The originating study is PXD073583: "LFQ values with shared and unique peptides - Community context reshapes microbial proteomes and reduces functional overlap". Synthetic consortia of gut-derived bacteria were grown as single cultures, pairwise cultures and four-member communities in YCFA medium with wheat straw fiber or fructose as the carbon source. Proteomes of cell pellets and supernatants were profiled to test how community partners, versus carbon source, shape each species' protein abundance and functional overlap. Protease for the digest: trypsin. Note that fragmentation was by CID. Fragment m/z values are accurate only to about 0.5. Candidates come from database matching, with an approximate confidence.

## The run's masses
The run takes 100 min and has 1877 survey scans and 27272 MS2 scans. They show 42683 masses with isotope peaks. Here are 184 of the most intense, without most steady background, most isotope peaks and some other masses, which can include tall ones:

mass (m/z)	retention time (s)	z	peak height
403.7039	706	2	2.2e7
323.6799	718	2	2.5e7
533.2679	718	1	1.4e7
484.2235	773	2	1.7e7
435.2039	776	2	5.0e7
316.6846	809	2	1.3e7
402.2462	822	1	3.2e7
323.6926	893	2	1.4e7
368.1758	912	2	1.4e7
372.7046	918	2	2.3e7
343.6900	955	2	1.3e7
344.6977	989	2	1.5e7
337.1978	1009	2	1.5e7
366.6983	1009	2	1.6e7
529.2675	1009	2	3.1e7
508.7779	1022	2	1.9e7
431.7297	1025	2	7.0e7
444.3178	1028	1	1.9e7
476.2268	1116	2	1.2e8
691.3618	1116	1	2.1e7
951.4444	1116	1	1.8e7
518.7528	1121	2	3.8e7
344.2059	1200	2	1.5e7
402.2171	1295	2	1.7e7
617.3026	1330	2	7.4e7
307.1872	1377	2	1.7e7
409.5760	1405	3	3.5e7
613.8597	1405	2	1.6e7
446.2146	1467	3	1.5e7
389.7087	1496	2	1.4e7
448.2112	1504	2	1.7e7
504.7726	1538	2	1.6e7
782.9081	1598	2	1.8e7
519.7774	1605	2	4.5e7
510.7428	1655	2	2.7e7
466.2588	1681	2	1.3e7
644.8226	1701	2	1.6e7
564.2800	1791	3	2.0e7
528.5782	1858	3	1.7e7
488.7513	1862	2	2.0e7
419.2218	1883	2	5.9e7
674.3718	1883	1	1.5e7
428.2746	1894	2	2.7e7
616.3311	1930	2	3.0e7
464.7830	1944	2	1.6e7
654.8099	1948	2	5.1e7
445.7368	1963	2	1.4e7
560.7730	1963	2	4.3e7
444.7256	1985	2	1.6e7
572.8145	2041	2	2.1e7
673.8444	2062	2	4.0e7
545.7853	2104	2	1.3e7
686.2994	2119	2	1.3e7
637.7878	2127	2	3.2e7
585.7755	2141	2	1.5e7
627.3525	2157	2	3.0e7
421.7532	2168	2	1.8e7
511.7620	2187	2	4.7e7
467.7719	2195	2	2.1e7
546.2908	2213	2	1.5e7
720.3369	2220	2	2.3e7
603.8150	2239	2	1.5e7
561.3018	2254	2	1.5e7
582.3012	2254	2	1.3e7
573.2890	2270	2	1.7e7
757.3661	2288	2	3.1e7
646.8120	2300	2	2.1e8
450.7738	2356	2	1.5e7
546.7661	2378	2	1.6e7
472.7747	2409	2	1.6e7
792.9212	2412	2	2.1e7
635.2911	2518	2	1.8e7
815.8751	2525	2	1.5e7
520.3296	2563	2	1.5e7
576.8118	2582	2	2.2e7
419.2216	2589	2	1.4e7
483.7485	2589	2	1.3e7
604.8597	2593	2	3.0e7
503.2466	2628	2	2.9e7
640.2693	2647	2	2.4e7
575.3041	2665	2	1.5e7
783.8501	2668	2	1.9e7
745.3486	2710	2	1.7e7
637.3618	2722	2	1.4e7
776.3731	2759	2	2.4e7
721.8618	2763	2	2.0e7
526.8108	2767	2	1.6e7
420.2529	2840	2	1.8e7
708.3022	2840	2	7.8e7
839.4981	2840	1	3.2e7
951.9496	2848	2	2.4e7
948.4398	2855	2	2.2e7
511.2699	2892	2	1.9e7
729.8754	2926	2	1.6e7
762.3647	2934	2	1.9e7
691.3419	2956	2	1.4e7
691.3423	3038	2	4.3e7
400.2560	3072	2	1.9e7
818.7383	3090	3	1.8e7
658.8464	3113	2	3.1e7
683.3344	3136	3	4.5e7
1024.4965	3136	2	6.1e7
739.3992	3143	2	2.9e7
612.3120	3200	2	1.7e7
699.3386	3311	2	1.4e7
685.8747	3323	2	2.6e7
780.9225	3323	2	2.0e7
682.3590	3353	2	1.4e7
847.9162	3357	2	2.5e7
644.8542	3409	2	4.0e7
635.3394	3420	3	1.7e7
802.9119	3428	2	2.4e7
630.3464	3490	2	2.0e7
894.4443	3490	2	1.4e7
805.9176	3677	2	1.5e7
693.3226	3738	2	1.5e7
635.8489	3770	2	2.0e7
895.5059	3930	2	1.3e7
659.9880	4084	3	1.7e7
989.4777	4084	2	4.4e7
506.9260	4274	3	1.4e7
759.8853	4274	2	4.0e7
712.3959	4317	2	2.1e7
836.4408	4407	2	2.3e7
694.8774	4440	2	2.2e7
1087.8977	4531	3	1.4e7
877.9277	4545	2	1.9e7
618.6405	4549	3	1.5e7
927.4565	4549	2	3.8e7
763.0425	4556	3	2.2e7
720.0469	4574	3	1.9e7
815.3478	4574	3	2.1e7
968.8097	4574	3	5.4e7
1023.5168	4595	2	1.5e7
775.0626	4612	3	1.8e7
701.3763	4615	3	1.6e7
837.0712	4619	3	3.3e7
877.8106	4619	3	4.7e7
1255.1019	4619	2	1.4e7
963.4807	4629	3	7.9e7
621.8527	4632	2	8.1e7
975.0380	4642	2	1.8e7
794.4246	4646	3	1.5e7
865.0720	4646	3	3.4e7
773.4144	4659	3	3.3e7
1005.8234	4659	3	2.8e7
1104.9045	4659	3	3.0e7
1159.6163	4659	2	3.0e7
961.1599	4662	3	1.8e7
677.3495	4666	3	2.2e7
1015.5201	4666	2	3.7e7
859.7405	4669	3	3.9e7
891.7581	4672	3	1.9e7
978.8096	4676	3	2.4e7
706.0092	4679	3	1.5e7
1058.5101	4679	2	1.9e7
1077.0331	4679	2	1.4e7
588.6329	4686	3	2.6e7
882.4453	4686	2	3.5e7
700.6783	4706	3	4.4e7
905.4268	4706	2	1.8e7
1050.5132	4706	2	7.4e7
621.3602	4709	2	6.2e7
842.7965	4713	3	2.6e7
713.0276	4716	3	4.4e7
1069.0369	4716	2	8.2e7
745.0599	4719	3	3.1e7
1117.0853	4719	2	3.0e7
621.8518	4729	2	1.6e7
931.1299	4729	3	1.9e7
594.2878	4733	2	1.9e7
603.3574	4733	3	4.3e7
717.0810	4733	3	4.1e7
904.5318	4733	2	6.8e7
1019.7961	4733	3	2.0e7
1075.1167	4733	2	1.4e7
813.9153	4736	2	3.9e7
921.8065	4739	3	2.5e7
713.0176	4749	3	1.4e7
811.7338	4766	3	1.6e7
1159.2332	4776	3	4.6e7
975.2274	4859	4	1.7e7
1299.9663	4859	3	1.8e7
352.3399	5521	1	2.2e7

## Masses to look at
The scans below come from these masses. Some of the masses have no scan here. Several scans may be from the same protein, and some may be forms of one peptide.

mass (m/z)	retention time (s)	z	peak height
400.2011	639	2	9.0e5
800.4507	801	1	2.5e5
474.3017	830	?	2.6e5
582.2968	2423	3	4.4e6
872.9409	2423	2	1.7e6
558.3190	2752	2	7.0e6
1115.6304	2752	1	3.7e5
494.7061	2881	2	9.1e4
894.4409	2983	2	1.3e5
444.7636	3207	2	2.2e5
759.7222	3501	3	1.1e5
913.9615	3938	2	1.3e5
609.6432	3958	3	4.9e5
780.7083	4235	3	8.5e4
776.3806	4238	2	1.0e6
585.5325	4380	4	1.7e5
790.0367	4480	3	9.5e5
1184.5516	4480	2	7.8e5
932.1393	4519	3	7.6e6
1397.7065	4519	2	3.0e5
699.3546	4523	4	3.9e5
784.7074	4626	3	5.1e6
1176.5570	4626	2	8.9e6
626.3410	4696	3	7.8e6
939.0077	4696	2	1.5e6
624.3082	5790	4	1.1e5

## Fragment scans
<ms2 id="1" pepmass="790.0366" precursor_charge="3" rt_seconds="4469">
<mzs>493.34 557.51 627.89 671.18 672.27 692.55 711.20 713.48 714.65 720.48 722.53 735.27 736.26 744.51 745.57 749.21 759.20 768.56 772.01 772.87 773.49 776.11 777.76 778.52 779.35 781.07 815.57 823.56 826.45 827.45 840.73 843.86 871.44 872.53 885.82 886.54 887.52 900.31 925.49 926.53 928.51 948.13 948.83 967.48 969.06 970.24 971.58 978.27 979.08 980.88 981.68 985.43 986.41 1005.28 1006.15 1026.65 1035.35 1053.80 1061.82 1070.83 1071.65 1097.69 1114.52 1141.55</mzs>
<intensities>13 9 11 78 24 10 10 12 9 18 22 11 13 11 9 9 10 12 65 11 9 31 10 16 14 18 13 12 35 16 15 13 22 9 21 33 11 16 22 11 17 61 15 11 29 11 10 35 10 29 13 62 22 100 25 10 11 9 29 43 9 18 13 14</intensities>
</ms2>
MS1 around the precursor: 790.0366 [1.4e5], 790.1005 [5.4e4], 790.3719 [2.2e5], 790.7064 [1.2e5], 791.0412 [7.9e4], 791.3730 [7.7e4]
Interpreted peaks: 671.18 is y5, 871.44 is y7 +SI, 928.51 is y8 +G, 985.43 is y9 +G, 1114.52 is y10 +E, 722.53 is y13++ +TDL, 772.01 is y14++ +V, 978.27 is y18++, 1070.83 is y20++ +AN, 826.45 is b8, 925.49 is b9 +V, 1141.55 is b11 +TD, 627.89 is b12++ +L, 692.55 is b13++ +E, 1097.69 is b21++, 967.48 is y9-H2O, 493.34 is y9++ or b5-H2O, 672.27 is y5 isotope, 827.45 is b8 isotope, 872.53 is y7 isotope, 926.53 is b9 isotope, 986.41 is y9 isotope
Best match: VEANPDSIVTDLEGGSIDM[Oxidation]YAR
Match confidence: firm, 99%

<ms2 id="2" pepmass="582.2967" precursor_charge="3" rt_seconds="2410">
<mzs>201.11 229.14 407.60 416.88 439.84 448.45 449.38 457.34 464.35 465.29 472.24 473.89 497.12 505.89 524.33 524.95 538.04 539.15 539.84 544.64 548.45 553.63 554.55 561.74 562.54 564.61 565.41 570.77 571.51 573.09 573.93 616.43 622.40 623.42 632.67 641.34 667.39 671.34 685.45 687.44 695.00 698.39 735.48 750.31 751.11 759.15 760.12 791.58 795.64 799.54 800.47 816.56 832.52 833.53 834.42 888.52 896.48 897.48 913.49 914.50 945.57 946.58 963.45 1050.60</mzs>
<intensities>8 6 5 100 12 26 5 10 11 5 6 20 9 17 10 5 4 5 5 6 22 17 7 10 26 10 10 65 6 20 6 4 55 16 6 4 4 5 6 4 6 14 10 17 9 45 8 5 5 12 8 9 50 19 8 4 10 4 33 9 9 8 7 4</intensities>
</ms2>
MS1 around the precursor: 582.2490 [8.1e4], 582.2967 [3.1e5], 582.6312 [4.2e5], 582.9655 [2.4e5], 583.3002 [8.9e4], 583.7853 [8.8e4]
Interpreted peaks: 464.35 is y4, 565.41 is y5 +T, 622.40 is y6 +G, 735.48 is y7 +I, 832.52 is y8 +P, 416.88 is y8++, 473.89 is y9++ +N, 524.33 is y10++ +T, 695.00 is y13++ +DPE, 759.15 is y14++ +K, 229.14 is b2 +DI, 472.24 is b4 +KD, 698.39 is b6 +PE, 799.54 is b7 +T, 913.49 is b8 +N, 457.34 is b8++, 505.89 is b9++ +P, 562.54 is b10++ +I, 641.34 is b12++ +GT, 896.48 is b8-NH3, 448.45 is b8-H2O++, 201.11 is a2, 465.29 is y4 isotope, 623.42 is y6 isotope, 800.47 is b7 isotope, 833.53 is y8 isotope, 897.48 is b8-NH3 isotope, 914.50 is b8 isotope
Best match: DIKDPETNPIGTGPYK
Match confidence: firm, 99%

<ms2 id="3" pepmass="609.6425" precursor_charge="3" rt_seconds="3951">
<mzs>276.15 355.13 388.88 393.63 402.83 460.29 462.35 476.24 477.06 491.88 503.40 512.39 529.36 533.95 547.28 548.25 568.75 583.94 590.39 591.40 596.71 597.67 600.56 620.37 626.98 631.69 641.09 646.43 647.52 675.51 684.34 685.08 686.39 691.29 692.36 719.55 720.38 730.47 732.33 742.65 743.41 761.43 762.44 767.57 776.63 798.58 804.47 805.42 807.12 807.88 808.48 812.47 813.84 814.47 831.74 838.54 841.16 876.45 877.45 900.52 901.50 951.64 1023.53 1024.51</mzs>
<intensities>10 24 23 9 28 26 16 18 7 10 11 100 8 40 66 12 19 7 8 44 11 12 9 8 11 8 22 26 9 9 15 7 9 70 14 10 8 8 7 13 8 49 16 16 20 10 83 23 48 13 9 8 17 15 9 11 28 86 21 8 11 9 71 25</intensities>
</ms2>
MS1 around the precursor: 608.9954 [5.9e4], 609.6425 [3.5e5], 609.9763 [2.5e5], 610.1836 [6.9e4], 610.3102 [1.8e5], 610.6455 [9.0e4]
Interpreted peaks: 460.29 is y4, 547.28 is y5 +S, 646.43 is y6 +V, 761.43 is y7 +D, 876.45 is y8 +D, 1023.53 is y9 +F, 512.39 is y9++, 568.75 is y10++ +I, 620.37 is b6, 691.29 is b7 +A, 804.47 is b8 +I, 402.83 is b8++, 951.64 is b9 +F, 476.24 is b9++, 533.95 is b10++ +D, 591.40 is b11++ +D, 641.09 is b12++ +V, 684.34 is b13++ +S, 841.16 is b16++ +AIE, 529.36 is y5-H2O, 675.51 is b13-H2O++, 276.15 is y2 or b2, 767.57 is b15-H2O++ or y15-H2O++, 776.63 is y15++ or b15++, 548.25 is y5 isotope, 647.52 is y6 isotope, 692.36 is b7 isotope, 762.44 is y7 isotope, 805.42 is b8 isotope, 877.45 is y8 isotope, 1024.51 is y9 isotope
Best match: FKDTGAAIFDDVSAIEK
Match confidence: firm, 99%

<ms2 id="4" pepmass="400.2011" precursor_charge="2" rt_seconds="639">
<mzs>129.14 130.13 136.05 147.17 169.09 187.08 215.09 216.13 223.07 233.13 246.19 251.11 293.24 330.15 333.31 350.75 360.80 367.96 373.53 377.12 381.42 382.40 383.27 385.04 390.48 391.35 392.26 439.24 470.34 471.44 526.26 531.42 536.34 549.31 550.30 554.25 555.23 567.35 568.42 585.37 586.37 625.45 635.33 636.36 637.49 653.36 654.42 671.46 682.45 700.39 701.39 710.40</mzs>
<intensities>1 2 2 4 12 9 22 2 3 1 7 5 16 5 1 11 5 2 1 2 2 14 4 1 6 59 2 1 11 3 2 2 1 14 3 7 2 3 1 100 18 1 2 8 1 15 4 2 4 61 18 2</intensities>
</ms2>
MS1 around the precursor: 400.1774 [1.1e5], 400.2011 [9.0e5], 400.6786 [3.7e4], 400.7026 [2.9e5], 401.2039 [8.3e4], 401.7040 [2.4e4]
Interpreted peaks: 147.17 is y1 +K, 246.19 is y2 +V, 383.27 is y3 +H, 470.34 is y4 +S, 585.37 is y5 +D, 293.24 is y5++, 700.39 is y6 +D, 350.75 is y6++, 215.09 is b2 +VD, 330.15 is b3 +D, 554.25 is b5 +SH, 653.36 is b6 +V, 567.35 is y5-H2O, 682.45 is y6-H2O, 187.08 is a2, 391.35 is prec-H2O++, 471.44 is y4 isotope, 555.23 is b5 isotope, 568.42 is y5-H2O isotope, 586.37 is y5 isotope, 654.42 is b6 isotope, 701.39 is y6 isotope
Best match: VDDSHVK
Match confidence: firm, 99%

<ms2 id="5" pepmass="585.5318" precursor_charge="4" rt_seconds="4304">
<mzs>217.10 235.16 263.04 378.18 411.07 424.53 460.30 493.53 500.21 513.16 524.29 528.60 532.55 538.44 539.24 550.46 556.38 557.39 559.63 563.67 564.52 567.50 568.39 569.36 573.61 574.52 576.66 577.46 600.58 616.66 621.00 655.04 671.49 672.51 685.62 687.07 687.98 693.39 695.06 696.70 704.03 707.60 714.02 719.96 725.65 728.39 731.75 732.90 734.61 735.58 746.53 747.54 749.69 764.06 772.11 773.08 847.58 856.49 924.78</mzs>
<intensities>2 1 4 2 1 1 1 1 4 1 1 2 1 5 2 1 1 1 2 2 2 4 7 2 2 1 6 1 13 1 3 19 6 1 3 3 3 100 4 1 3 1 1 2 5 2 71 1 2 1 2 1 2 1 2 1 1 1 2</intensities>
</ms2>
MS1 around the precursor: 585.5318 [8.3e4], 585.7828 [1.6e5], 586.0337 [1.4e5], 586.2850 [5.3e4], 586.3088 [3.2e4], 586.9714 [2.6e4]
Interpreted peaks: 734.61 is y6, 528.60 is y9++ +AHI, 621.00 is y11++ +NA, 685.62 is y12++ +E, 538.44 is y14+++ +DK, 600.58 is y15+++ +W, 655.04 is y16+++ +Y, 693.39 is y17+++ +D, 263.04 is b2 +FD, 731.75 is y18+++ or b18+++
Best match: FDDYWDKENAAHIQNVVFK
Match confidence: firm, 99%

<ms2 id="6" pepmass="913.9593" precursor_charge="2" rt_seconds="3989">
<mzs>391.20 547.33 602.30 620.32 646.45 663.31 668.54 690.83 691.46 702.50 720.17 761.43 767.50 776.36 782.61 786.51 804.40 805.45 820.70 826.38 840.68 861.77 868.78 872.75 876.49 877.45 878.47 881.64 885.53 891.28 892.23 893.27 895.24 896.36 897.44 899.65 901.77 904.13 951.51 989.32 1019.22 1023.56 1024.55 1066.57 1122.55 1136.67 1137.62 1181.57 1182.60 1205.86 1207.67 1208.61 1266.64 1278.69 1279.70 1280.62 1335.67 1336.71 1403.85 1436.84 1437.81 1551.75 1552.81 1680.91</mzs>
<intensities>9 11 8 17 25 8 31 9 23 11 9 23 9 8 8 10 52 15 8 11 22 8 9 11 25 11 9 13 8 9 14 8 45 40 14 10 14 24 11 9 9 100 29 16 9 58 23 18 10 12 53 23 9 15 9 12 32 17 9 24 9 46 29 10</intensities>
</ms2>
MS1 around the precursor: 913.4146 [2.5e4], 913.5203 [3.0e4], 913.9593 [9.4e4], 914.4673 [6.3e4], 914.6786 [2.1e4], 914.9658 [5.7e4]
The same neutral mass as scan 3, at another charge. Recurring here: that scan's b7, b8, b9, y5, y6, y7, y8 and y9.
Interpreted peaks: 547.33 is y5, 646.45 is y6 +V, 761.43 is y7 +D, 876.49 is y8 +D, 1023.56 is y9 +F, 1136.67 is y10 +I, 1207.67 is y11 +A, 1278.69 is y12 +A, 1335.67 is y13 +G, 668.54 is y13++, 1436.84 is y14 +T, 1551.75 is y15 +D, 840.68 is y16++ +K, 391.20 is b3 +FKD, 620.32 is b6 +TGA, 691.46 is b7 +A, 804.40 is b8 +I, 951.51 is b9 +F, 1066.57 is b10 +D, 1181.57 is b11 +D, 1280.62 is b12 +V, 1680.91 is b16, 602.30 is b6-H2O, 786.51 is b8-H2O, 663.31 is a7, 805.45 is b8 isotope, 877.45 is y8 isotope, 1024.55 is y9 isotope, 1137.62 is y10 isotope, 1182.60 is b11 isotope, 1208.61 is y11 isotope, 1279.70 is y12 isotope, 1336.71 is y13 isotope, 1437.81 is y14 isotope, 1552.81 is y15 isotope
Best match: FKDTGAAIFDDVSAIEK
Match confidence: firm, 99%

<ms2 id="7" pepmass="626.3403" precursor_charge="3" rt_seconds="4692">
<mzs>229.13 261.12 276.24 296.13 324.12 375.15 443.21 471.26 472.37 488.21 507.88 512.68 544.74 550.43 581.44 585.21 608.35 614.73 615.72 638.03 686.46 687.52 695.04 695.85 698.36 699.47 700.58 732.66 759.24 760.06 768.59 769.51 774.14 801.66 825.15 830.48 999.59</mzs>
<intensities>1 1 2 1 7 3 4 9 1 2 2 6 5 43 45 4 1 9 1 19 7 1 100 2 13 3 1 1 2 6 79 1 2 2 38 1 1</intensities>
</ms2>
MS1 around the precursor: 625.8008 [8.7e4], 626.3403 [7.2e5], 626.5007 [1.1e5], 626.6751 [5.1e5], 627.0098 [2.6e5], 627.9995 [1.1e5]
Interpreted peaks: 276.24 is y2 +EK, 443.21 is y8++, 507.88 is y9++ +E, 581.44 is y10++ +F, 638.03 is y11++ +I, 695.04 is y12++ +N, 768.59 is y13++ +F, 512.68 is y13+++, 825.15 is y14++ +L, 550.43 is y14+++, 324.12 is b3-H2O, 585.21 is b5-H2O, 471.26 is b4-H2O or y4-NH3, 698.36 is b6-H2O or y6-NH3
Best match: EVLFNIFEGLVKPDEK
Match confidence: firm, 99%

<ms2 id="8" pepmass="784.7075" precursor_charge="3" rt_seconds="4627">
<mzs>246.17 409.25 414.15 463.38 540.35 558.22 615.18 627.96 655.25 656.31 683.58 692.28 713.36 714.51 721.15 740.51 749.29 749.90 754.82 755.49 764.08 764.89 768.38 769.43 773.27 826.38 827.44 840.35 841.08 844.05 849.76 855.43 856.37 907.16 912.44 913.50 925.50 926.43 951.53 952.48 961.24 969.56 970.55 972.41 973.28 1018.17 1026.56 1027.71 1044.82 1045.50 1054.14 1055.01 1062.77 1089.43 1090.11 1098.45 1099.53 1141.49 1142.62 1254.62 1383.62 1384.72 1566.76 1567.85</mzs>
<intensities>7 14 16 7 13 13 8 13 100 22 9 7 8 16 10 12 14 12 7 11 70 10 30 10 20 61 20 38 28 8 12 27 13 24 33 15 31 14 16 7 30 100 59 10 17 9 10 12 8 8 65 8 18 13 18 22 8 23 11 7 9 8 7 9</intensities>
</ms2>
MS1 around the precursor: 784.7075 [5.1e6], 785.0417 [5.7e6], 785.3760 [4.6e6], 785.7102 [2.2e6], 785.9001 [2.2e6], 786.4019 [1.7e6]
Relative to scan 1, this peptide measures about 15.99 Da lighter. Shared peaks include that scan's b8, b9, b11, b12++ and b13++. Shifted by that mass, divided by the ion's charge: that scan's b21++ to 1089.43, y5 to 655.25, y7 to 855.43, y8 to 912.44, y9 to 969.56.
Interpreted peaks: 246.17 is y2 +AR, 409.25 is y3 +Y, 540.35 is y4 +M, 655.25 is y5 +D, 768.38 is y6 +I, 855.43 is y7 +S, 912.44 is y8 +G, 969.56 is y9 +G, 1098.45 is y10 +E, 714.51 is y13++ +TDL, 764.08 is y14++ +V, 1062.77 is y20++, 414.15 is b4, 713.36 is b7 +PDS, 826.38 is b8 +I, 925.50 is b9 +V, 463.38 is b9++, 1026.56 is b10 +T, 1141.49 is b11 +D, 1254.62 is b12 +L, 627.96 is b12++, 1383.62 is b13 +E, 692.28 is b13++, 721.15 is b14++ +G, 749.29 is b15++ +G, 849.76 is b17++ +SI, 907.16 is b18++ +D, 972.41 is b19++ +M, 1054.14 is b20++ +Y, 1089.43 is b21++ +A, 951.53 is y9-H2O, 754.82 is y14-H2O++, 1018.17 is y19-H2O++, 683.58 is b13-H2O++, 740.51 is b15-H2O++, 1566.76 is b16-H2O, 840.35 is b17-H2O++, 656.31 is y5 isotope, 769.43 is y6 isotope, 827.44 is b8 isotope, 856.37 is y7 isotope, 913.50 is y8 isotope, 926.43 is b9 isotope, 970.55 is y9 isotope, 1099.53 is y10 isotope, 1142.62 is b11 isotope, 1384.72 is b13 isotope
Best match: VEANPDSIVTDLEGGSIDMYAR
Match confidence: firm, 99%

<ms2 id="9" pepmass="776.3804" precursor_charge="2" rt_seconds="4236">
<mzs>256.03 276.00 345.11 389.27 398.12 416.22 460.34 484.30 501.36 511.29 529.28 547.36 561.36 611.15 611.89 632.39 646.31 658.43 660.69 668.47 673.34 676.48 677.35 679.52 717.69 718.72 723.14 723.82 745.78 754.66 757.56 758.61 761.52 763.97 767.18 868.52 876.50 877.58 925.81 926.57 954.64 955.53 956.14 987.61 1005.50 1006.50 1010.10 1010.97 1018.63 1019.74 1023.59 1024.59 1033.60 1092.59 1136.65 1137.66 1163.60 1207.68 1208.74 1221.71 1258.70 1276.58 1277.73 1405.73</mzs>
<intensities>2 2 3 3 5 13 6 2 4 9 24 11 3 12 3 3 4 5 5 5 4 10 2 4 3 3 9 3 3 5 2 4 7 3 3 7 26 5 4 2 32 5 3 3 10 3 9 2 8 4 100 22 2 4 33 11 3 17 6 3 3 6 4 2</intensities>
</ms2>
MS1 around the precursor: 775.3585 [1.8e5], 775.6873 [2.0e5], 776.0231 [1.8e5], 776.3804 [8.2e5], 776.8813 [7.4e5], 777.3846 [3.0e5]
Against scan 6, the neutral mass is about 275.16 Da lighter. Recurring here: scan 6's y5, y6, y7, y8, y9, y10, y11 and y13++. Moved by the same mass: scan 6's b6 to 345.11 (b4 here), b7 to 416.22 (b5 here), b8 to 529.28 (b6 here), b9 to 676.48 (b7 here), b12 to 1005.50 (b10 here).
Interpreted peaks: 389.27 is y3 +IEK, 460.34 is y4 +A, 547.36 is y5 +S, 646.31 is y6 +V, 761.52 is y7 +D, 876.50 is y8 +D, 1023.59 is y9 +F, 1136.65 is y10 +I, 1207.68 is y11 +A, 668.47 is y13++ +GA, 345.11 is b4, 416.22 is b5 +A, 529.28 is b6 +I, 676.48 is b7 +F, 1005.50 is b10 +DDV, 1092.59 is b11 +S, 1163.60 is b12 +A, 1276.58 is b13 +I, 1405.73 is b14 +E, 511.29 is b6-H2O, 658.43 is b7-H2O, 987.61 is b10-H2O, 1258.70 is b13-H2O, 501.36 is a6, 677.35 is b7 isotope, 877.58 is y8 isotope, 1024.59 is y9 isotope, 1137.66 is y10 isotope, 1208.74 is y11 isotope, 1277.73 is b13 isotope
Best match: DTGAAIFDDVSAIEK
Match confidence: firm, 99%

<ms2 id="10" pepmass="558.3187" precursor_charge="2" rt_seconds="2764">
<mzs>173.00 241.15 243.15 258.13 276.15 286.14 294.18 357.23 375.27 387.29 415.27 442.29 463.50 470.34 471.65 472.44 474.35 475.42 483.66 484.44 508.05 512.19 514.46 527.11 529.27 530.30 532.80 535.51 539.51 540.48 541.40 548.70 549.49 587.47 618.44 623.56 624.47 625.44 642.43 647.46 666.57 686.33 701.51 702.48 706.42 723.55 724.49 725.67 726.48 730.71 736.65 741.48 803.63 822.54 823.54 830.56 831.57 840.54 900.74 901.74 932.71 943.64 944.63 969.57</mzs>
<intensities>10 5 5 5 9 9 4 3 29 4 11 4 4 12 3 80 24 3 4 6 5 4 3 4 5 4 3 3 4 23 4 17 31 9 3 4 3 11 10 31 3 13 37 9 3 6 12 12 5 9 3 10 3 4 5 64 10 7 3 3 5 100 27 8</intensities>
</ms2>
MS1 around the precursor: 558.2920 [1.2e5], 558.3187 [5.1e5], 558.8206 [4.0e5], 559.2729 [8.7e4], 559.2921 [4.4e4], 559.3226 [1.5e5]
Interpreted peaks: 276.15 is y2 +EK, 375.27 is y3 +V, 474.35 is y4 +V, 587.47 is y5 +L, 701.51 is y6 +N, 830.56 is y7 +E, 943.64 is y8 +L, 472.44 is y8++, 286.14 is b3 +TAL, 415.27 is b4 +E, 529.27 is b5 +N, 642.43 is b6 +L, 741.48 is b7 +V, 840.54 is b8 +V, 969.57 is b9 +E, 357.23 is y3-H2O, 512.19 is b5-NH3, 625.44 is b6-NH3, 723.55 is b7-H2O, 724.49 is b7-NH3, 822.54 is b8-H2O, 823.54 is b8-NH3, 387.29 is a4, 549.49 is prec-H2O++, 475.42 is y4 isotope, 702.48 is y6 isotope, 831.57 is y7 isotope, 944.63 is y8 isotope
Best match: TALENLVVEK
Match confidence: firm, 99%

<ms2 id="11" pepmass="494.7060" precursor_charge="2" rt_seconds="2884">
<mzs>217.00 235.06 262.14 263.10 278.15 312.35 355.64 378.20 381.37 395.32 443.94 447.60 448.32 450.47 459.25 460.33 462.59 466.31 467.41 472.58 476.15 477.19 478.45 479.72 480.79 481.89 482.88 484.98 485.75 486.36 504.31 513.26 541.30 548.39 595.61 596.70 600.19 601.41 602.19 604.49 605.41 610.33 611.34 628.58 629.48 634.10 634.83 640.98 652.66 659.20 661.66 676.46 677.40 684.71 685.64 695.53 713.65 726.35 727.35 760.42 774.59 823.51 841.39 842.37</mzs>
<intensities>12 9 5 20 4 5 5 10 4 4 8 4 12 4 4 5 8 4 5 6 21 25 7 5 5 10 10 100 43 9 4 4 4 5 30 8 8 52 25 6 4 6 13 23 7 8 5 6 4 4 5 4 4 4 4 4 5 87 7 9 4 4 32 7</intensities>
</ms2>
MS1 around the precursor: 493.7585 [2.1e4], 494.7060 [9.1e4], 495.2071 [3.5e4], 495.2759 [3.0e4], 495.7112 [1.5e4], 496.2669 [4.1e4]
Interpreted peaks: 262.14 is y2 +DK, 448.32 is y3 +W, 611.34 is y4 +Y, 726.35 is y5 +D, 841.39 is y6 +D, 263.10 is b2 +FD, 378.20 is b3 +D, 541.30 is b4 +Y, 727.35 is b5 +W, 842.37 is b6 +D, 235.06 is a2, 513.26 is a4
Best match: FDDYWDK
Match confidence: firm, 99%

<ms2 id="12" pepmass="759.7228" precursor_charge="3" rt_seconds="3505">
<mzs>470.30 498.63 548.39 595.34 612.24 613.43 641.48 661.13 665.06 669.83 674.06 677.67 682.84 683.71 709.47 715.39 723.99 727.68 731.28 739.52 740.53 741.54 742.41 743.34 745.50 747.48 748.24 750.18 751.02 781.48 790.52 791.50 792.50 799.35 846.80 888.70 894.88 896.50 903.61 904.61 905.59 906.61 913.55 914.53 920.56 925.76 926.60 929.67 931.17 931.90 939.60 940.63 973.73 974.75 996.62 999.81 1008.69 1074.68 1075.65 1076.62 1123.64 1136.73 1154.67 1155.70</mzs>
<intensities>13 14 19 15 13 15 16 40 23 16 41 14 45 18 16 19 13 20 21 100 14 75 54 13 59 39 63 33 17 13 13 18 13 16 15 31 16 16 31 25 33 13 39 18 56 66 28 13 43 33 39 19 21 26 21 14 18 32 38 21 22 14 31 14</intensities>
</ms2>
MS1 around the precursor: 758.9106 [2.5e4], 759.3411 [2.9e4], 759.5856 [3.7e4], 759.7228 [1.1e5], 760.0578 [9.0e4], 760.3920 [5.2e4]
Interpreted peaks: 939.60 is y7, 996.62 is y8 +G, 1154.67 is y10 +GT, 682.84 is y12++ +PI, 790.52 is y14++ +TN, 903.61 is y16++ +PE, 799.35 is b7, 913.55 is b8 +N, 1123.64 is b10 +PI, 669.83 is b13++ +GTG, 1008.69 is b18++, 896.50 is b8-NH3, 781.48 is b7-H2O or y14-H2O++, 914.53 is b8 isotope, 940.63 is y7 isotope, 1155.70 is y10 isotope
Best match: DIKDPETNPIGTGPYK[Carbamyl]FVSR
Match confidence: speculative, 35%
Other possibilities: something unlisted (fair, 65%)

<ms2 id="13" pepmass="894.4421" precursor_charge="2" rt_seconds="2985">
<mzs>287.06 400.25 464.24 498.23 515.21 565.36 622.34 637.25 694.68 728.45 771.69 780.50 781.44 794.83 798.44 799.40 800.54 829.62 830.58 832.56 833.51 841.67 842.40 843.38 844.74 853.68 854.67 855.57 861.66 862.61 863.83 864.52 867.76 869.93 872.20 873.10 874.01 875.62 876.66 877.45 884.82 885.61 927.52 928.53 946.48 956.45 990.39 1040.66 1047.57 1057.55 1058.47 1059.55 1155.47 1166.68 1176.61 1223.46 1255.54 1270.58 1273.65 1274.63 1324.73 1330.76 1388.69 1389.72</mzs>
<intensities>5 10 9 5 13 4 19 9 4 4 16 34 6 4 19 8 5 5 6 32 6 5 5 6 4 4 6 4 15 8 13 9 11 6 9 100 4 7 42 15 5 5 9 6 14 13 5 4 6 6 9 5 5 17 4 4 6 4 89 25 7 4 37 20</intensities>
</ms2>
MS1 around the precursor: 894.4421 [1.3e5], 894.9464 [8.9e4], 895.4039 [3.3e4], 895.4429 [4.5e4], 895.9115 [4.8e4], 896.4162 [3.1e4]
Against scan 2, this peptide measures about 43.00 Da heavier. Recurring here: that scan's y4, y5, y6 and y8. Shifted by that mass, divided by the ion's charge: scan 2's b4 to 515.21, b7 to 842.40, b8 to 956.45, y14++ to 780.50.
Interpreted peaks: 464.24 is y4, 565.36 is y5 +T, 622.34 is y6 +G, 832.56 is y8 +PI, 946.48 is y9 +N, 1047.57 is y10 +T, 1176.61 is y11 +E, 1273.65 is y12 +P, 637.25 is y12++, 1388.69 is y13 +D, 780.50 is y14++ +K[Carbamyl], 400.25 is b3 +DIK[Carbamyl], 515.21 is b4 +D, 842.40 is b7 +PET, 956.45 is b8 +N, 1166.68 is b10 +PI, 1223.46 is b11 +G, 1324.73 is b12 +T, 498.23 is b4-NH3, 833.51 is y8 isotope, 1274.63 is y12 isotope, 1389.72 is y13 isotope
Best match: DIK[Carbamyl]DPETNPIGTGPYK
Match confidence: good, 90%

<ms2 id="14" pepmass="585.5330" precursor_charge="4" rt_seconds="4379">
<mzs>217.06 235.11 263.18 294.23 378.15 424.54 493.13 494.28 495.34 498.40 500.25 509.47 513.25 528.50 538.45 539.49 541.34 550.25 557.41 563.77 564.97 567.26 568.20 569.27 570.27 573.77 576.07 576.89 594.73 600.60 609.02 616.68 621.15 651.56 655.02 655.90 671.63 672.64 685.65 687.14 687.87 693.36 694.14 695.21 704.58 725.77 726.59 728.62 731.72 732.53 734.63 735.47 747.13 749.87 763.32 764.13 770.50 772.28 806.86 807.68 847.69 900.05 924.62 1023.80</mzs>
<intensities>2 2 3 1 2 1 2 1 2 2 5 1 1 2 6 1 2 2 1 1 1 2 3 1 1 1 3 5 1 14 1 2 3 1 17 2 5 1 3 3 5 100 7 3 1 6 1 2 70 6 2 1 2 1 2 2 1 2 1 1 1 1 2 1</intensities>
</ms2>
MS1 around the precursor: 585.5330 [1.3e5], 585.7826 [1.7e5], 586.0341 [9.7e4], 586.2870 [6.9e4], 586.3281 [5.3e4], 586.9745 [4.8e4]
Same precursor as scan 5. Recurring here: scan 5's y6, y9++, y11++, y12++, y14+++, y15+++, y16+++ and y17+++.
Interpreted peaks: 734.63 is y6, 528.50 is y9++ +AHI, 621.15 is y11++ +NA, 685.65 is y12++ +E, 500.25 is y13+++ +K, 538.45 is y14+++ +D, 600.60 is y15+++ +W, 655.02 is y16+++ +Y, 693.36 is y17+++ +D, 263.18 is b2 +FD, 378.15 is b3 +D, 550.25 is b8++, 731.72 is y18+++ or b18+++
Best match: FDDYWDKENAAHIQNVVFK
Match confidence: firm, 99%

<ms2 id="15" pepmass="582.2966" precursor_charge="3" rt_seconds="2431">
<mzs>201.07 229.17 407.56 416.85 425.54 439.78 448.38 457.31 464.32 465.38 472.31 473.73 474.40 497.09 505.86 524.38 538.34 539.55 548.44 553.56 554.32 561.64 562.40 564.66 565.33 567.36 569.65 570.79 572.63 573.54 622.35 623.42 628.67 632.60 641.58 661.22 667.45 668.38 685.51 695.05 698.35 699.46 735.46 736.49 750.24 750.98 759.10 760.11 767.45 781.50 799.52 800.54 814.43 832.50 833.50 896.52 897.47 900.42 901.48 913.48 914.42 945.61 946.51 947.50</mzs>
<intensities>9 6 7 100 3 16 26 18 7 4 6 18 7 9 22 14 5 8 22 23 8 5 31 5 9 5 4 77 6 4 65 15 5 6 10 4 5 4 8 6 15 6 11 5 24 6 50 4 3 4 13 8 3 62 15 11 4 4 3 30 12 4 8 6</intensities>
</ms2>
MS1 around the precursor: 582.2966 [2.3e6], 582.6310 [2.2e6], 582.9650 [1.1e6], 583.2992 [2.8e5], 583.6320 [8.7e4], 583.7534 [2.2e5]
The same precursor as scan 2 and at about the same time. The peaks in common include scan 2's y6, y7, y8, y8++, y9++, y10++, y13++ and y14++.
Interpreted peaks: 464.32 is y4, 565.33 is y5 +T, 622.35 is y6 +G, 735.46 is y7 +I, 832.50 is y8 +P, 416.85 is y8++, 946.51 is y9 +N, 473.73 is y9++, 524.38 is y10++ +T, 695.05 is y13++ +DPE, 759.10 is y14++ +K, 229.17 is b2 +DI, 472.31 is b4 +KD, 698.35 is b6 +PE, 799.52 is b7 +T, 913.48 is b8 +N, 457.31 is b8++, 505.86 is b9++ +P, 562.40 is b10++ +I, 641.58 is b12++ +GT, 781.50 is b7-H2O, 448.38 is b8-H2O++, 553.56 is b10-H2O++, 201.07 is a2, 623.42 is y6 isotope, 699.46 is b6 isotope, 736.49 is y7 isotope, 800.54 is b7 isotope, 833.50 is y8 isotope, 914.42 is b8 isotope, 947.50 is y9 isotope
Best match: DIKDPETNPIGTGPYK
Match confidence: firm, 99%

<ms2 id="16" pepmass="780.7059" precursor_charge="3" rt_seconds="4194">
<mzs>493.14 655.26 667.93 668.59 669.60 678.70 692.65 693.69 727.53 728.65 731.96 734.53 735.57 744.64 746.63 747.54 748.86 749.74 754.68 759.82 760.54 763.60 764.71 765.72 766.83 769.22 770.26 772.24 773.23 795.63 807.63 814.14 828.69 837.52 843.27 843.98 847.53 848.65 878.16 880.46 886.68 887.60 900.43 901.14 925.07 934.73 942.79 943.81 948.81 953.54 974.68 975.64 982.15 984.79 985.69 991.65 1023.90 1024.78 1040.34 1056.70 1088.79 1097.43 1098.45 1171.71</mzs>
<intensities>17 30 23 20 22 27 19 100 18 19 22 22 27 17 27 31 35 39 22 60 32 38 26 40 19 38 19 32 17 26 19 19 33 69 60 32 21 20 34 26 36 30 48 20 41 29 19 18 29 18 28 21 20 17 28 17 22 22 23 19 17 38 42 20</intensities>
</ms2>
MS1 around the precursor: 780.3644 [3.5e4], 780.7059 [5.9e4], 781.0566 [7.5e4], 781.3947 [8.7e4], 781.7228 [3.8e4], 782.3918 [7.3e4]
Interpreted peaks: 735.57 is y6, 985.69 is y8 +HI, 1056.70 is y9 +A, 749.74 is y13++, 807.63 is y14++ +D, 900.43 is y15++ +W, 982.15 is y16++ +Y, 655.26 is y16+++, 693.69 is y17+++ +D, 925.07 is b15++, 974.68 is b16++ +V, 1023.90 is b17++ +V, 1097.43 is b18++ or y18++
Best match: FDDYWDKENAAHIQN[Deamidated]VVFK
Match confidence: fair, 65%
Other possibilities: FDDYWDKEN[Deamidated]AAHIQNVVFK (speculative, 15%); FDDYWDKENAAHIQ[Deamidated]NVVFK (speculative, 15%)
The doubt is over which residue is modified.

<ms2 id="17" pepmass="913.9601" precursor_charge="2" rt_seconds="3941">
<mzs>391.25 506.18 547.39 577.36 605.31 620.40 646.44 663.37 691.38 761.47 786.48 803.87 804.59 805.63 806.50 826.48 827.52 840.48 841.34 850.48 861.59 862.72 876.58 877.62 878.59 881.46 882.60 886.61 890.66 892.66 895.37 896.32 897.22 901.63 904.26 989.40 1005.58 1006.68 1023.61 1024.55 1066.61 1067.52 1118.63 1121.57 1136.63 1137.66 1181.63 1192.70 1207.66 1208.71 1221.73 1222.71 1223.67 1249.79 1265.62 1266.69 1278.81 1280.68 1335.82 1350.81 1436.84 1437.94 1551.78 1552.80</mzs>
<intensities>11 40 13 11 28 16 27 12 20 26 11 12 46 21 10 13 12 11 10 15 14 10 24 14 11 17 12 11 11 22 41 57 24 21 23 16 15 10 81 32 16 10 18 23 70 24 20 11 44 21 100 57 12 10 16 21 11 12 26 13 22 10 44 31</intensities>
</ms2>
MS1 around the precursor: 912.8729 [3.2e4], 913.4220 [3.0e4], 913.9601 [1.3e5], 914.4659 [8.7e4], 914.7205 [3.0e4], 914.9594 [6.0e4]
The same neutral mass as scan 3, at another charge and at about the same time. Shared peaks include that scan's b6, b7, b8, y5, y6, y7, y8 and y9.
Interpreted peaks: 547.39 is y5, 646.44 is y6 +V, 761.47 is y7 +D, 876.58 is y8 +D, 1023.61 is y9 +F, 1136.63 is y10 +I, 1207.66 is y11 +A, 1278.81 is y12 +A, 1335.82 is y13 +G, 1436.84 is y14 +T, 1551.78 is y15 +D, 840.48 is y16++ +K, 391.25 is b3 +FKD, 620.40 is b6 +TGA, 691.38 is b7 +A, 804.59 is b8 +I, 1066.61 is b10 +FD, 1181.63 is b11 +D, 1280.68 is b12 +V, 1005.58 is y9-H2O, 1118.63 is y10-H2O, 786.48 is b8-H2O, 663.37 is a7, 805.63 is b8 isotope, 877.62 is y8 isotope, 1006.68 is y9-H2O isotope, 1024.55 is y9 isotope, 1067.52 is b10 isotope, 1137.66 is y10 isotope, 1208.71 is y11 isotope, 1437.94 is y14 isotope, 1552.80 is y15 isotope
Best match: FKDTGAAIFDDVSAIEK
Match confidence: firm, 99%

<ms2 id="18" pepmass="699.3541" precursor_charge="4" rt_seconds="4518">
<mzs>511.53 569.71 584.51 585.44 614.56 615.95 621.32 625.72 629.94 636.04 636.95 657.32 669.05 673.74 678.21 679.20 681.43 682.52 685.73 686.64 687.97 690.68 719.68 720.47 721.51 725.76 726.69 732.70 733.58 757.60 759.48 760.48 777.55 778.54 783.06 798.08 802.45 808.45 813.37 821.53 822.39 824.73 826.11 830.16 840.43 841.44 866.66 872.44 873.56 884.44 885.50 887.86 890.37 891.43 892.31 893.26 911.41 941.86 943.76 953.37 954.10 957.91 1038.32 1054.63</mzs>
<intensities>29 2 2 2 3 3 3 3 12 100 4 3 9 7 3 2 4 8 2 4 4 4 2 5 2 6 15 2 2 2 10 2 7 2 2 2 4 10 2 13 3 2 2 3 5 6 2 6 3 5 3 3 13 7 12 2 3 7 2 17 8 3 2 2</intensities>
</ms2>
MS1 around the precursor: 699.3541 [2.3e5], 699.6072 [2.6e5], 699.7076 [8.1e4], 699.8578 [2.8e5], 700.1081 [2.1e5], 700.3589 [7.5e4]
Interpreted peaks: 511.53 is y10++, 669.05 is y13++ +SLD, 726.69 is y14++ +D, 953.37 is y18++, 636.04 is y18+++, 808.45 is y23+++, 621.32 is b6, 720.47 is b7 +V, 777.55 is b8 +G, 890.37 is b9 +I, 759.48 is b8-H2O or y22+++, 721.51 is b7 isotope, 778.54 is b8 isotope, 891.43 is b9 isotope
Best match: SGEVFTVGIPQDLDSLDPHIAQAAGTR
Match confidence: firm, 99%

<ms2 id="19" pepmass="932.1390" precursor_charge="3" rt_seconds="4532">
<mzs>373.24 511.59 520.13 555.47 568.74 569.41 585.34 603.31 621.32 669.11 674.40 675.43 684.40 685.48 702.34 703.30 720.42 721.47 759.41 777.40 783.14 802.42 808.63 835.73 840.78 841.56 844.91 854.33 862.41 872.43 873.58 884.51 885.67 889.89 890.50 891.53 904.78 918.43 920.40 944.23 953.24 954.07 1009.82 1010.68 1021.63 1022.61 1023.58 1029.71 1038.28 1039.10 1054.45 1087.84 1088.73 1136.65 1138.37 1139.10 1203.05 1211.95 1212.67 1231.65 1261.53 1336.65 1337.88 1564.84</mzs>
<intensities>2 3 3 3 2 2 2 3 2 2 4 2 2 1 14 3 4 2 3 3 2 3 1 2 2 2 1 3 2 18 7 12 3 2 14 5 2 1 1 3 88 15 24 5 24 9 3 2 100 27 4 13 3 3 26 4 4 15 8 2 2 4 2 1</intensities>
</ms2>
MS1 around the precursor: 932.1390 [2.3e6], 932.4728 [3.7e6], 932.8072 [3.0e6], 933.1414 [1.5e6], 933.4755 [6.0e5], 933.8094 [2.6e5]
The same neutral mass as scan 18, at another charge and at about the same time. Recurring here: that scan's b6, b7, b8, b9 and y18++.
Interpreted peaks: 674.40 is y7, 1021.63 is y10 +PHI, 1136.65 is y11 +D, 1336.65 is y13 +SL, 1564.84 is y15 +LD, 783.14 is y15++, 953.24 is y18++ +PQD, 1009.82 is y19++ +I, 1038.28 is y20++ +G, 1138.37 is y22++ +TV, 1211.95 is y23++ +F, 884.51 is y25+++ +EV, 373.24 is b4, 520.13 is b5 +F, 621.32 is b6 +T, 720.42 is b7 +V, 777.40 is b8 +G, 890.50 is b9 +I, 702.34 is b7-H2O, 872.43 is b9-H2O, 1212.67 is b12-H2O, 1087.84 is y21++ or b21-H2O++, 675.43 is y7 isotope, 703.30 is b7-H2O isotope, 721.47 is b7 isotope, 873.58 is b9-H2O isotope, 891.53 is b9 isotope, 1022.61 is y10 isotope
Best match: SGEVFTVGIPQDLDSLDPHIAQAAGTR
Match confidence: firm, 99%

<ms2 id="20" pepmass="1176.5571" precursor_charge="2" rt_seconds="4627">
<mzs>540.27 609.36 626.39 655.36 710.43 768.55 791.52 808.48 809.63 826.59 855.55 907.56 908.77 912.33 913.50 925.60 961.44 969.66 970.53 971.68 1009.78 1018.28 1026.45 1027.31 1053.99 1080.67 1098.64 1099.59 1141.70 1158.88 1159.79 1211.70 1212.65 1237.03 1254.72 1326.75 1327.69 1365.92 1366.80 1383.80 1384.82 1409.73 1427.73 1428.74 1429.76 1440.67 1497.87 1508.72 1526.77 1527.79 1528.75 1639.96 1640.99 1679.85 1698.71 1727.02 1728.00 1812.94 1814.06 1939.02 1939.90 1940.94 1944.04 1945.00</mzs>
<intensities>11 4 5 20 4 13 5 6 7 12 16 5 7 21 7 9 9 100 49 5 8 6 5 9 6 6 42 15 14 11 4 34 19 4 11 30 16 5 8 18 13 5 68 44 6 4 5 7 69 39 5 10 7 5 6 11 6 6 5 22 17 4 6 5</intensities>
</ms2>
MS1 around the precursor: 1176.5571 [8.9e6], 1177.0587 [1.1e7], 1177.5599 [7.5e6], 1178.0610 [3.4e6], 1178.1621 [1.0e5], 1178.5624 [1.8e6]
The same neutral mass as scan 8, in a different charge state and at about the same time. The peaks in common include that scan's b12, b13, y4, y5, y6, y7, y9 and y10.
Interpreted peaks: 540.27 is y4, 655.36 is y5 +D, 768.55 is y6 +I, 855.55 is y7 +S, 969.66 is y9 +GG, 1098.64 is y10 +E, 1211.70 is y11 +L, 1326.75 is y12 +D, 1427.73 is y13 +T, 1526.77 is y14 +V, 1639.96 is y15 +I, 1727.02 is y16 +S, 1939.02 is y18 +PD, 1027.31 is y19++ +N, 626.39 is b6, 826.59 is b8 +SI, 925.60 is b9 +V, 1141.70 is b11 +TD, 1254.72 is b12 +L, 1383.80 is b13 +E, 1440.67 is b14 +G, 1497.87 is b15 +G, 1812.94 is b18 +SID, 1944.04 is b19 +M, 1080.67 is y10-H2O, 1409.73 is y13-H2O, 1018.28 is y19-H2O++, 609.36 is b6-NH3, 808.48 is b8-H2O, 809.63 is b8-NH3, 907.56 is b9-H2O, 1365.92 is b13-H2O, 1366.80 is b13-NH3, 1679.85 is b17-H2O, 970.53 is y9 isotope, 1099.59 is y10 isotope, 1212.65 is y11 isotope, 1327.69 is y12 isotope, 1384.82 is b13 isotope, 1428.74 is y13 isotope, 1527.79 is y14 isotope, 1640.99 is y15 isotope, 1728.00 is y16 isotope, 1814.06 is b18 isotope, 1939.90 is y18 isotope, 1945.00 is b19 isotope
Best match: VEANPDSIVTDLEGGSIDMYAR
Match confidence: firm, 99%

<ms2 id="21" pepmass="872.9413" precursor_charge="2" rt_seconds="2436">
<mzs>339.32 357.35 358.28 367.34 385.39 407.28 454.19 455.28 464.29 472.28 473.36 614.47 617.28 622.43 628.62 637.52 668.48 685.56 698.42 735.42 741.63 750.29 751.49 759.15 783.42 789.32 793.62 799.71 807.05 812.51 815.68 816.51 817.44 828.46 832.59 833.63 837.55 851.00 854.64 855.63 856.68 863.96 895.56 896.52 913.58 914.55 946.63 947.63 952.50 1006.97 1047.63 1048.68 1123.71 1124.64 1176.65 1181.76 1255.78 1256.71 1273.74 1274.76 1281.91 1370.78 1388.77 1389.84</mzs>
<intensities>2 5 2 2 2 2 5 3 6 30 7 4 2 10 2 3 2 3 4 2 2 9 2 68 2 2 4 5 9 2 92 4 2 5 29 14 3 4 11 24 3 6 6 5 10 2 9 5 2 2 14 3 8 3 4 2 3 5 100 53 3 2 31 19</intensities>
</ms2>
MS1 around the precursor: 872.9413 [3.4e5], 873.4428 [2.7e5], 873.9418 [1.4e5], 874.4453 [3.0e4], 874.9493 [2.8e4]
Same neutral mass as scan 15, at another charge and at about the same time. Recurring here: scan 15's b6, b8, y4, y6, y7, y8, y9 and y14++.
Interpreted peaks: 407.28 is y3 +PYK, 464.29 is y4 +G, 622.43 is y6 +GT, 735.42 is y7 +I, 832.59 is y8 +P, 946.63 is y9 +N, 1047.63 is y10 +T, 1176.65 is y11 +E, 1273.74 is y12 +P, 637.52 is y12++, 1388.77 is y13 +D, 759.15 is y14++ +K, 815.68 is y15++ +I, 357.35 is b3 +DIK, 472.28 is b4 +D, 698.42 is b6 +PE, 913.58 is b8 +TN, 1123.71 is b10 +PI, 1255.78 is y12-H2O, 1256.71 is y12-NH3, 1370.78 is y13-H2O, 339.32 is b3-H2O, 895.56 is b8-H2O, 473.36 is b4 isotope, 833.63 is y8 isotope, 914.55 is b8 isotope, 947.63 is y9 isotope, 1048.68 is y10 isotope, 1124.64 is b10 isotope, 1274.76 is y12 isotope, 1389.84 is y13 isotope
Best match: DIKDPETNPIGTGPYK
Match confidence: firm, 99%

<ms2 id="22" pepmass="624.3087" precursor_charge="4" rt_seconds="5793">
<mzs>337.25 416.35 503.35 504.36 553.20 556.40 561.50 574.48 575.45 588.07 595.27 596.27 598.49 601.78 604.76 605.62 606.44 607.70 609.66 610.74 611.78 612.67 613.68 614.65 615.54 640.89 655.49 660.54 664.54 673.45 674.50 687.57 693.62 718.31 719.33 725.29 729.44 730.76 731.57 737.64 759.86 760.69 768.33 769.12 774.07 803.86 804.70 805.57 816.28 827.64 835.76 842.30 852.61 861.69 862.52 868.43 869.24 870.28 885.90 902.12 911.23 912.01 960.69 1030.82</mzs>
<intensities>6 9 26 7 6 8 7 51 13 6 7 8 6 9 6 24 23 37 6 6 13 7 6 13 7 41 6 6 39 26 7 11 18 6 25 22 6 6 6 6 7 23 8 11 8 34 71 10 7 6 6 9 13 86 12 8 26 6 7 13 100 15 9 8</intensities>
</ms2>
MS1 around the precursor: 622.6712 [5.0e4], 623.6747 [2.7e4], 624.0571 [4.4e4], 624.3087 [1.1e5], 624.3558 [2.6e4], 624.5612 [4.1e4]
Interpreted peaks: 416.35 is y3 +LQR, 503.35 is y4 +S, 574.48 is y5 +A, 673.45 is y6 +V, 337.25 is y6++, 588.07 is y11++, 660.54 is b11++, 803.86 is b14++ +TAD, 861.69 is b15++ +D, 911.23 is b16++ +V, 607.70 is b16+++, 960.69 is b17++ +V, 640.89 is b17+++, 664.54 is b18+++ +A, 693.62 is b19+++ +S, 774.07 is b21+++ +LQ, 556.40 is y5-H2O, 655.49 is y6-H2O, 852.61 is b15-H2O++, 902.12 is b16-H2O++, 504.36 is y4 isotope, 575.45 is y5 isotope, 674.50 is y6 isotope
Best match: ENVHFHNNEVVTADDVVASLQR as its M+1 isotope
Match confidence: firm, 98%

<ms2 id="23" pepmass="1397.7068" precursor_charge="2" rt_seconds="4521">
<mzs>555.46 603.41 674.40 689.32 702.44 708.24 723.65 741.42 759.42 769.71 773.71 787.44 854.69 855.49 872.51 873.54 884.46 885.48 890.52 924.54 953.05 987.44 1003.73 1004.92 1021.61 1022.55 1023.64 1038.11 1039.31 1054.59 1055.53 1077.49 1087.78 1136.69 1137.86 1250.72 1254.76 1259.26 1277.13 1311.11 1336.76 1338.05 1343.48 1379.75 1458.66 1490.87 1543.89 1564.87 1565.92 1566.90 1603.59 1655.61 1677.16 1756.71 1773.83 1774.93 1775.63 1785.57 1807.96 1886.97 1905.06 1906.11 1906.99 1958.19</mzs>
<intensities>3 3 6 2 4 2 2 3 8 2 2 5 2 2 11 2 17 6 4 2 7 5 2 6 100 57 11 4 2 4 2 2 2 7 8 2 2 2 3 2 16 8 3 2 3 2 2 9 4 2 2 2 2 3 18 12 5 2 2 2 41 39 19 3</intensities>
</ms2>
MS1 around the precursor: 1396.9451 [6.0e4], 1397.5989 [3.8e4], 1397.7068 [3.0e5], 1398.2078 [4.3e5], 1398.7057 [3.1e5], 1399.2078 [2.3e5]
The same neutral mass as scan 19, at another charge and at about the same time. The peaks in common include that scan's b9, y7, y10, y11, y13, y15, y18++ and y20++.
Interpreted peaks: 674.40 is y7, 787.44 is y8 +I, 924.54 is y9 +H, 1021.61 is y10 +P, 1136.69 is y11 +D, 1336.76 is y13 +SL, 1564.87 is y15 +LD, 1905.06 is y18 +PQD, 953.05 is y18++, 1038.11 is y20++ +GI, 890.52 is b9, 987.44 is b10 +P, 1458.66 is b14, 1773.83 is b17 +SLD, 1886.97 is y18-H2O, 702.44 is b7-H2O, 759.42 is b8-H2O, 872.51 is b9-H2O, 873.54 is b9-H2O isotope, 1022.55 is y10 isotope, 1565.92 is y15 isotope, 1774.93 is b17 isotope, 1906.11 is y18 isotope
Best match: SGEVFTVGIPQDLDSLDPHIAQAAGTR
Match confidence: firm, 99%

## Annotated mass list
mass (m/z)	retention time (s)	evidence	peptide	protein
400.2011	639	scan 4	VDDSHVK	Peptide/nickel transport system substrate-binding protein (A0A1M5TTC9)
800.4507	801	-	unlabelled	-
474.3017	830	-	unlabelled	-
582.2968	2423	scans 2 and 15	DIKDPETNPIGTGPYK	Peptide/nickel transport system substrate-binding protein (A0A1M5TTC9)
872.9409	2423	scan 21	DIKDPETNPIGTGPYK	Peptide/nickel transport system substrate-binding protein (A0A1M5TTC9)
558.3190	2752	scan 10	TALENLVVEK	Peptide/nickel transport system substrate-binding protein (A0A1M5TTC9)
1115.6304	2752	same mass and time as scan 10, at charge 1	TALENLVVEK	Peptide/nickel transport system substrate-binding protein (A0A1M5TTC9)
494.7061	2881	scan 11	FDDYWDK	Peptide/nickel transport system substrate-binding protein (A0A1M5TTC9)
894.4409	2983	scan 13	DIK[Carbamyl]DPETNPIGTGPYK	Peptide/nickel transport system substrate-binding protein (A0A1M5TTC9)
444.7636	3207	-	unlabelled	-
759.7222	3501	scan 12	DIKDPETNPIGTGPYK[Carbamyl]FVSR (only a guess)	Peptide/nickel transport system substrate-binding protein (A0A1M5TTC9), if the peptide is right
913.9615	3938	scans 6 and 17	FKDTGAAIFDDVSAIEK	Peptide/nickel transport system substrate-binding protein (A0A1M5TTC9)
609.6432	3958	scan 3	FKDTGAAIFDDVSAIEK	Peptide/nickel transport system substrate-binding protein (A0A1M5TTC9)
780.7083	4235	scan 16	FDDYWDKENAAHIQN[Deamidated]VVFK (site uncertain)	Peptide/nickel transport system substrate-binding protein (A0A1M5TTC9)
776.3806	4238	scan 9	DTGAAIFDDVSAIEK	Peptide/nickel transport system substrate-binding protein (A0A1M5TTC9)
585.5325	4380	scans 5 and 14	FDDYWDKENAAHIQNVVFK	Peptide/nickel transport system substrate-binding protein (A0A1M5TTC9)
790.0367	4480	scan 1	VEANPDSIVTDLEGGSIDM[Oxidation]YAR	Peptide/nickel transport system substrate-binding protein (A0A1M5TTC9)
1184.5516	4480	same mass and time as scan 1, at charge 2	VEANPDSIVTDLEGGSIDM[Oxidation]YAR	Peptide/nickel transport system substrate-binding protein (A0A1M5TTC9)
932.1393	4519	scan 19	SGEVFTVGIPQDLDSLDPHIAQAAGTR	Peptide/nickel transport system substrate-binding protein (A0A1M5TTC9)
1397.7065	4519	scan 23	SGEVFTVGIPQDLDSLDPHIAQAAGTR	Peptide/nickel transport system substrate-binding protein (A0A1M5TTC9)
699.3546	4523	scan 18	SGEVFTVGIPQDLDSLDPHIAQAAGTR	Peptide/nickel transport system substrate-binding protein (A0A1M5TTC9)
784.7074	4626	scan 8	VEANPDSIVTDLEGGSIDMYAR	Peptide/nickel transport system substrate-binding protein (A0A1M5TTC9)
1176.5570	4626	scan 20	VEANPDSIVTDLEGGSIDMYAR	Peptide/nickel transport system substrate-binding protein (A0A1M5TTC9)
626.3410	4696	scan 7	EVLFNIFEGLVKPDEK	Peptide/nickel transport system substrate-binding protein (A0A1M5TTC9)
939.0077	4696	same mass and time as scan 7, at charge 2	EVLFNIFEGLVKPDEK	Peptide/nickel transport system substrate-binding protein (A0A1M5TTC9)
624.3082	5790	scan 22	ENVHFHNNEVVTADDVVASLQR as its M+1 isotope	Peptide/nickel transport system substrate-binding protein (A0A1M5TTC9)

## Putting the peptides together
- Scans 1, 2, 3, 4, 5, 6, 7, 8, 9, 10, 11, 13, 14, 15, 16, 17, 18, 19, 20, 21, 22 and 23: 11 peptides of Peptide/nickel transport system substrate-binding protein (SAMN02745229_00618, A0A1M5TTC9, Butyrivibrio fibrisolvens). These scans cover residues 36-78, 104-149, 171-186 and 191-241 of its 503 residues. Scan 12 may belong here too.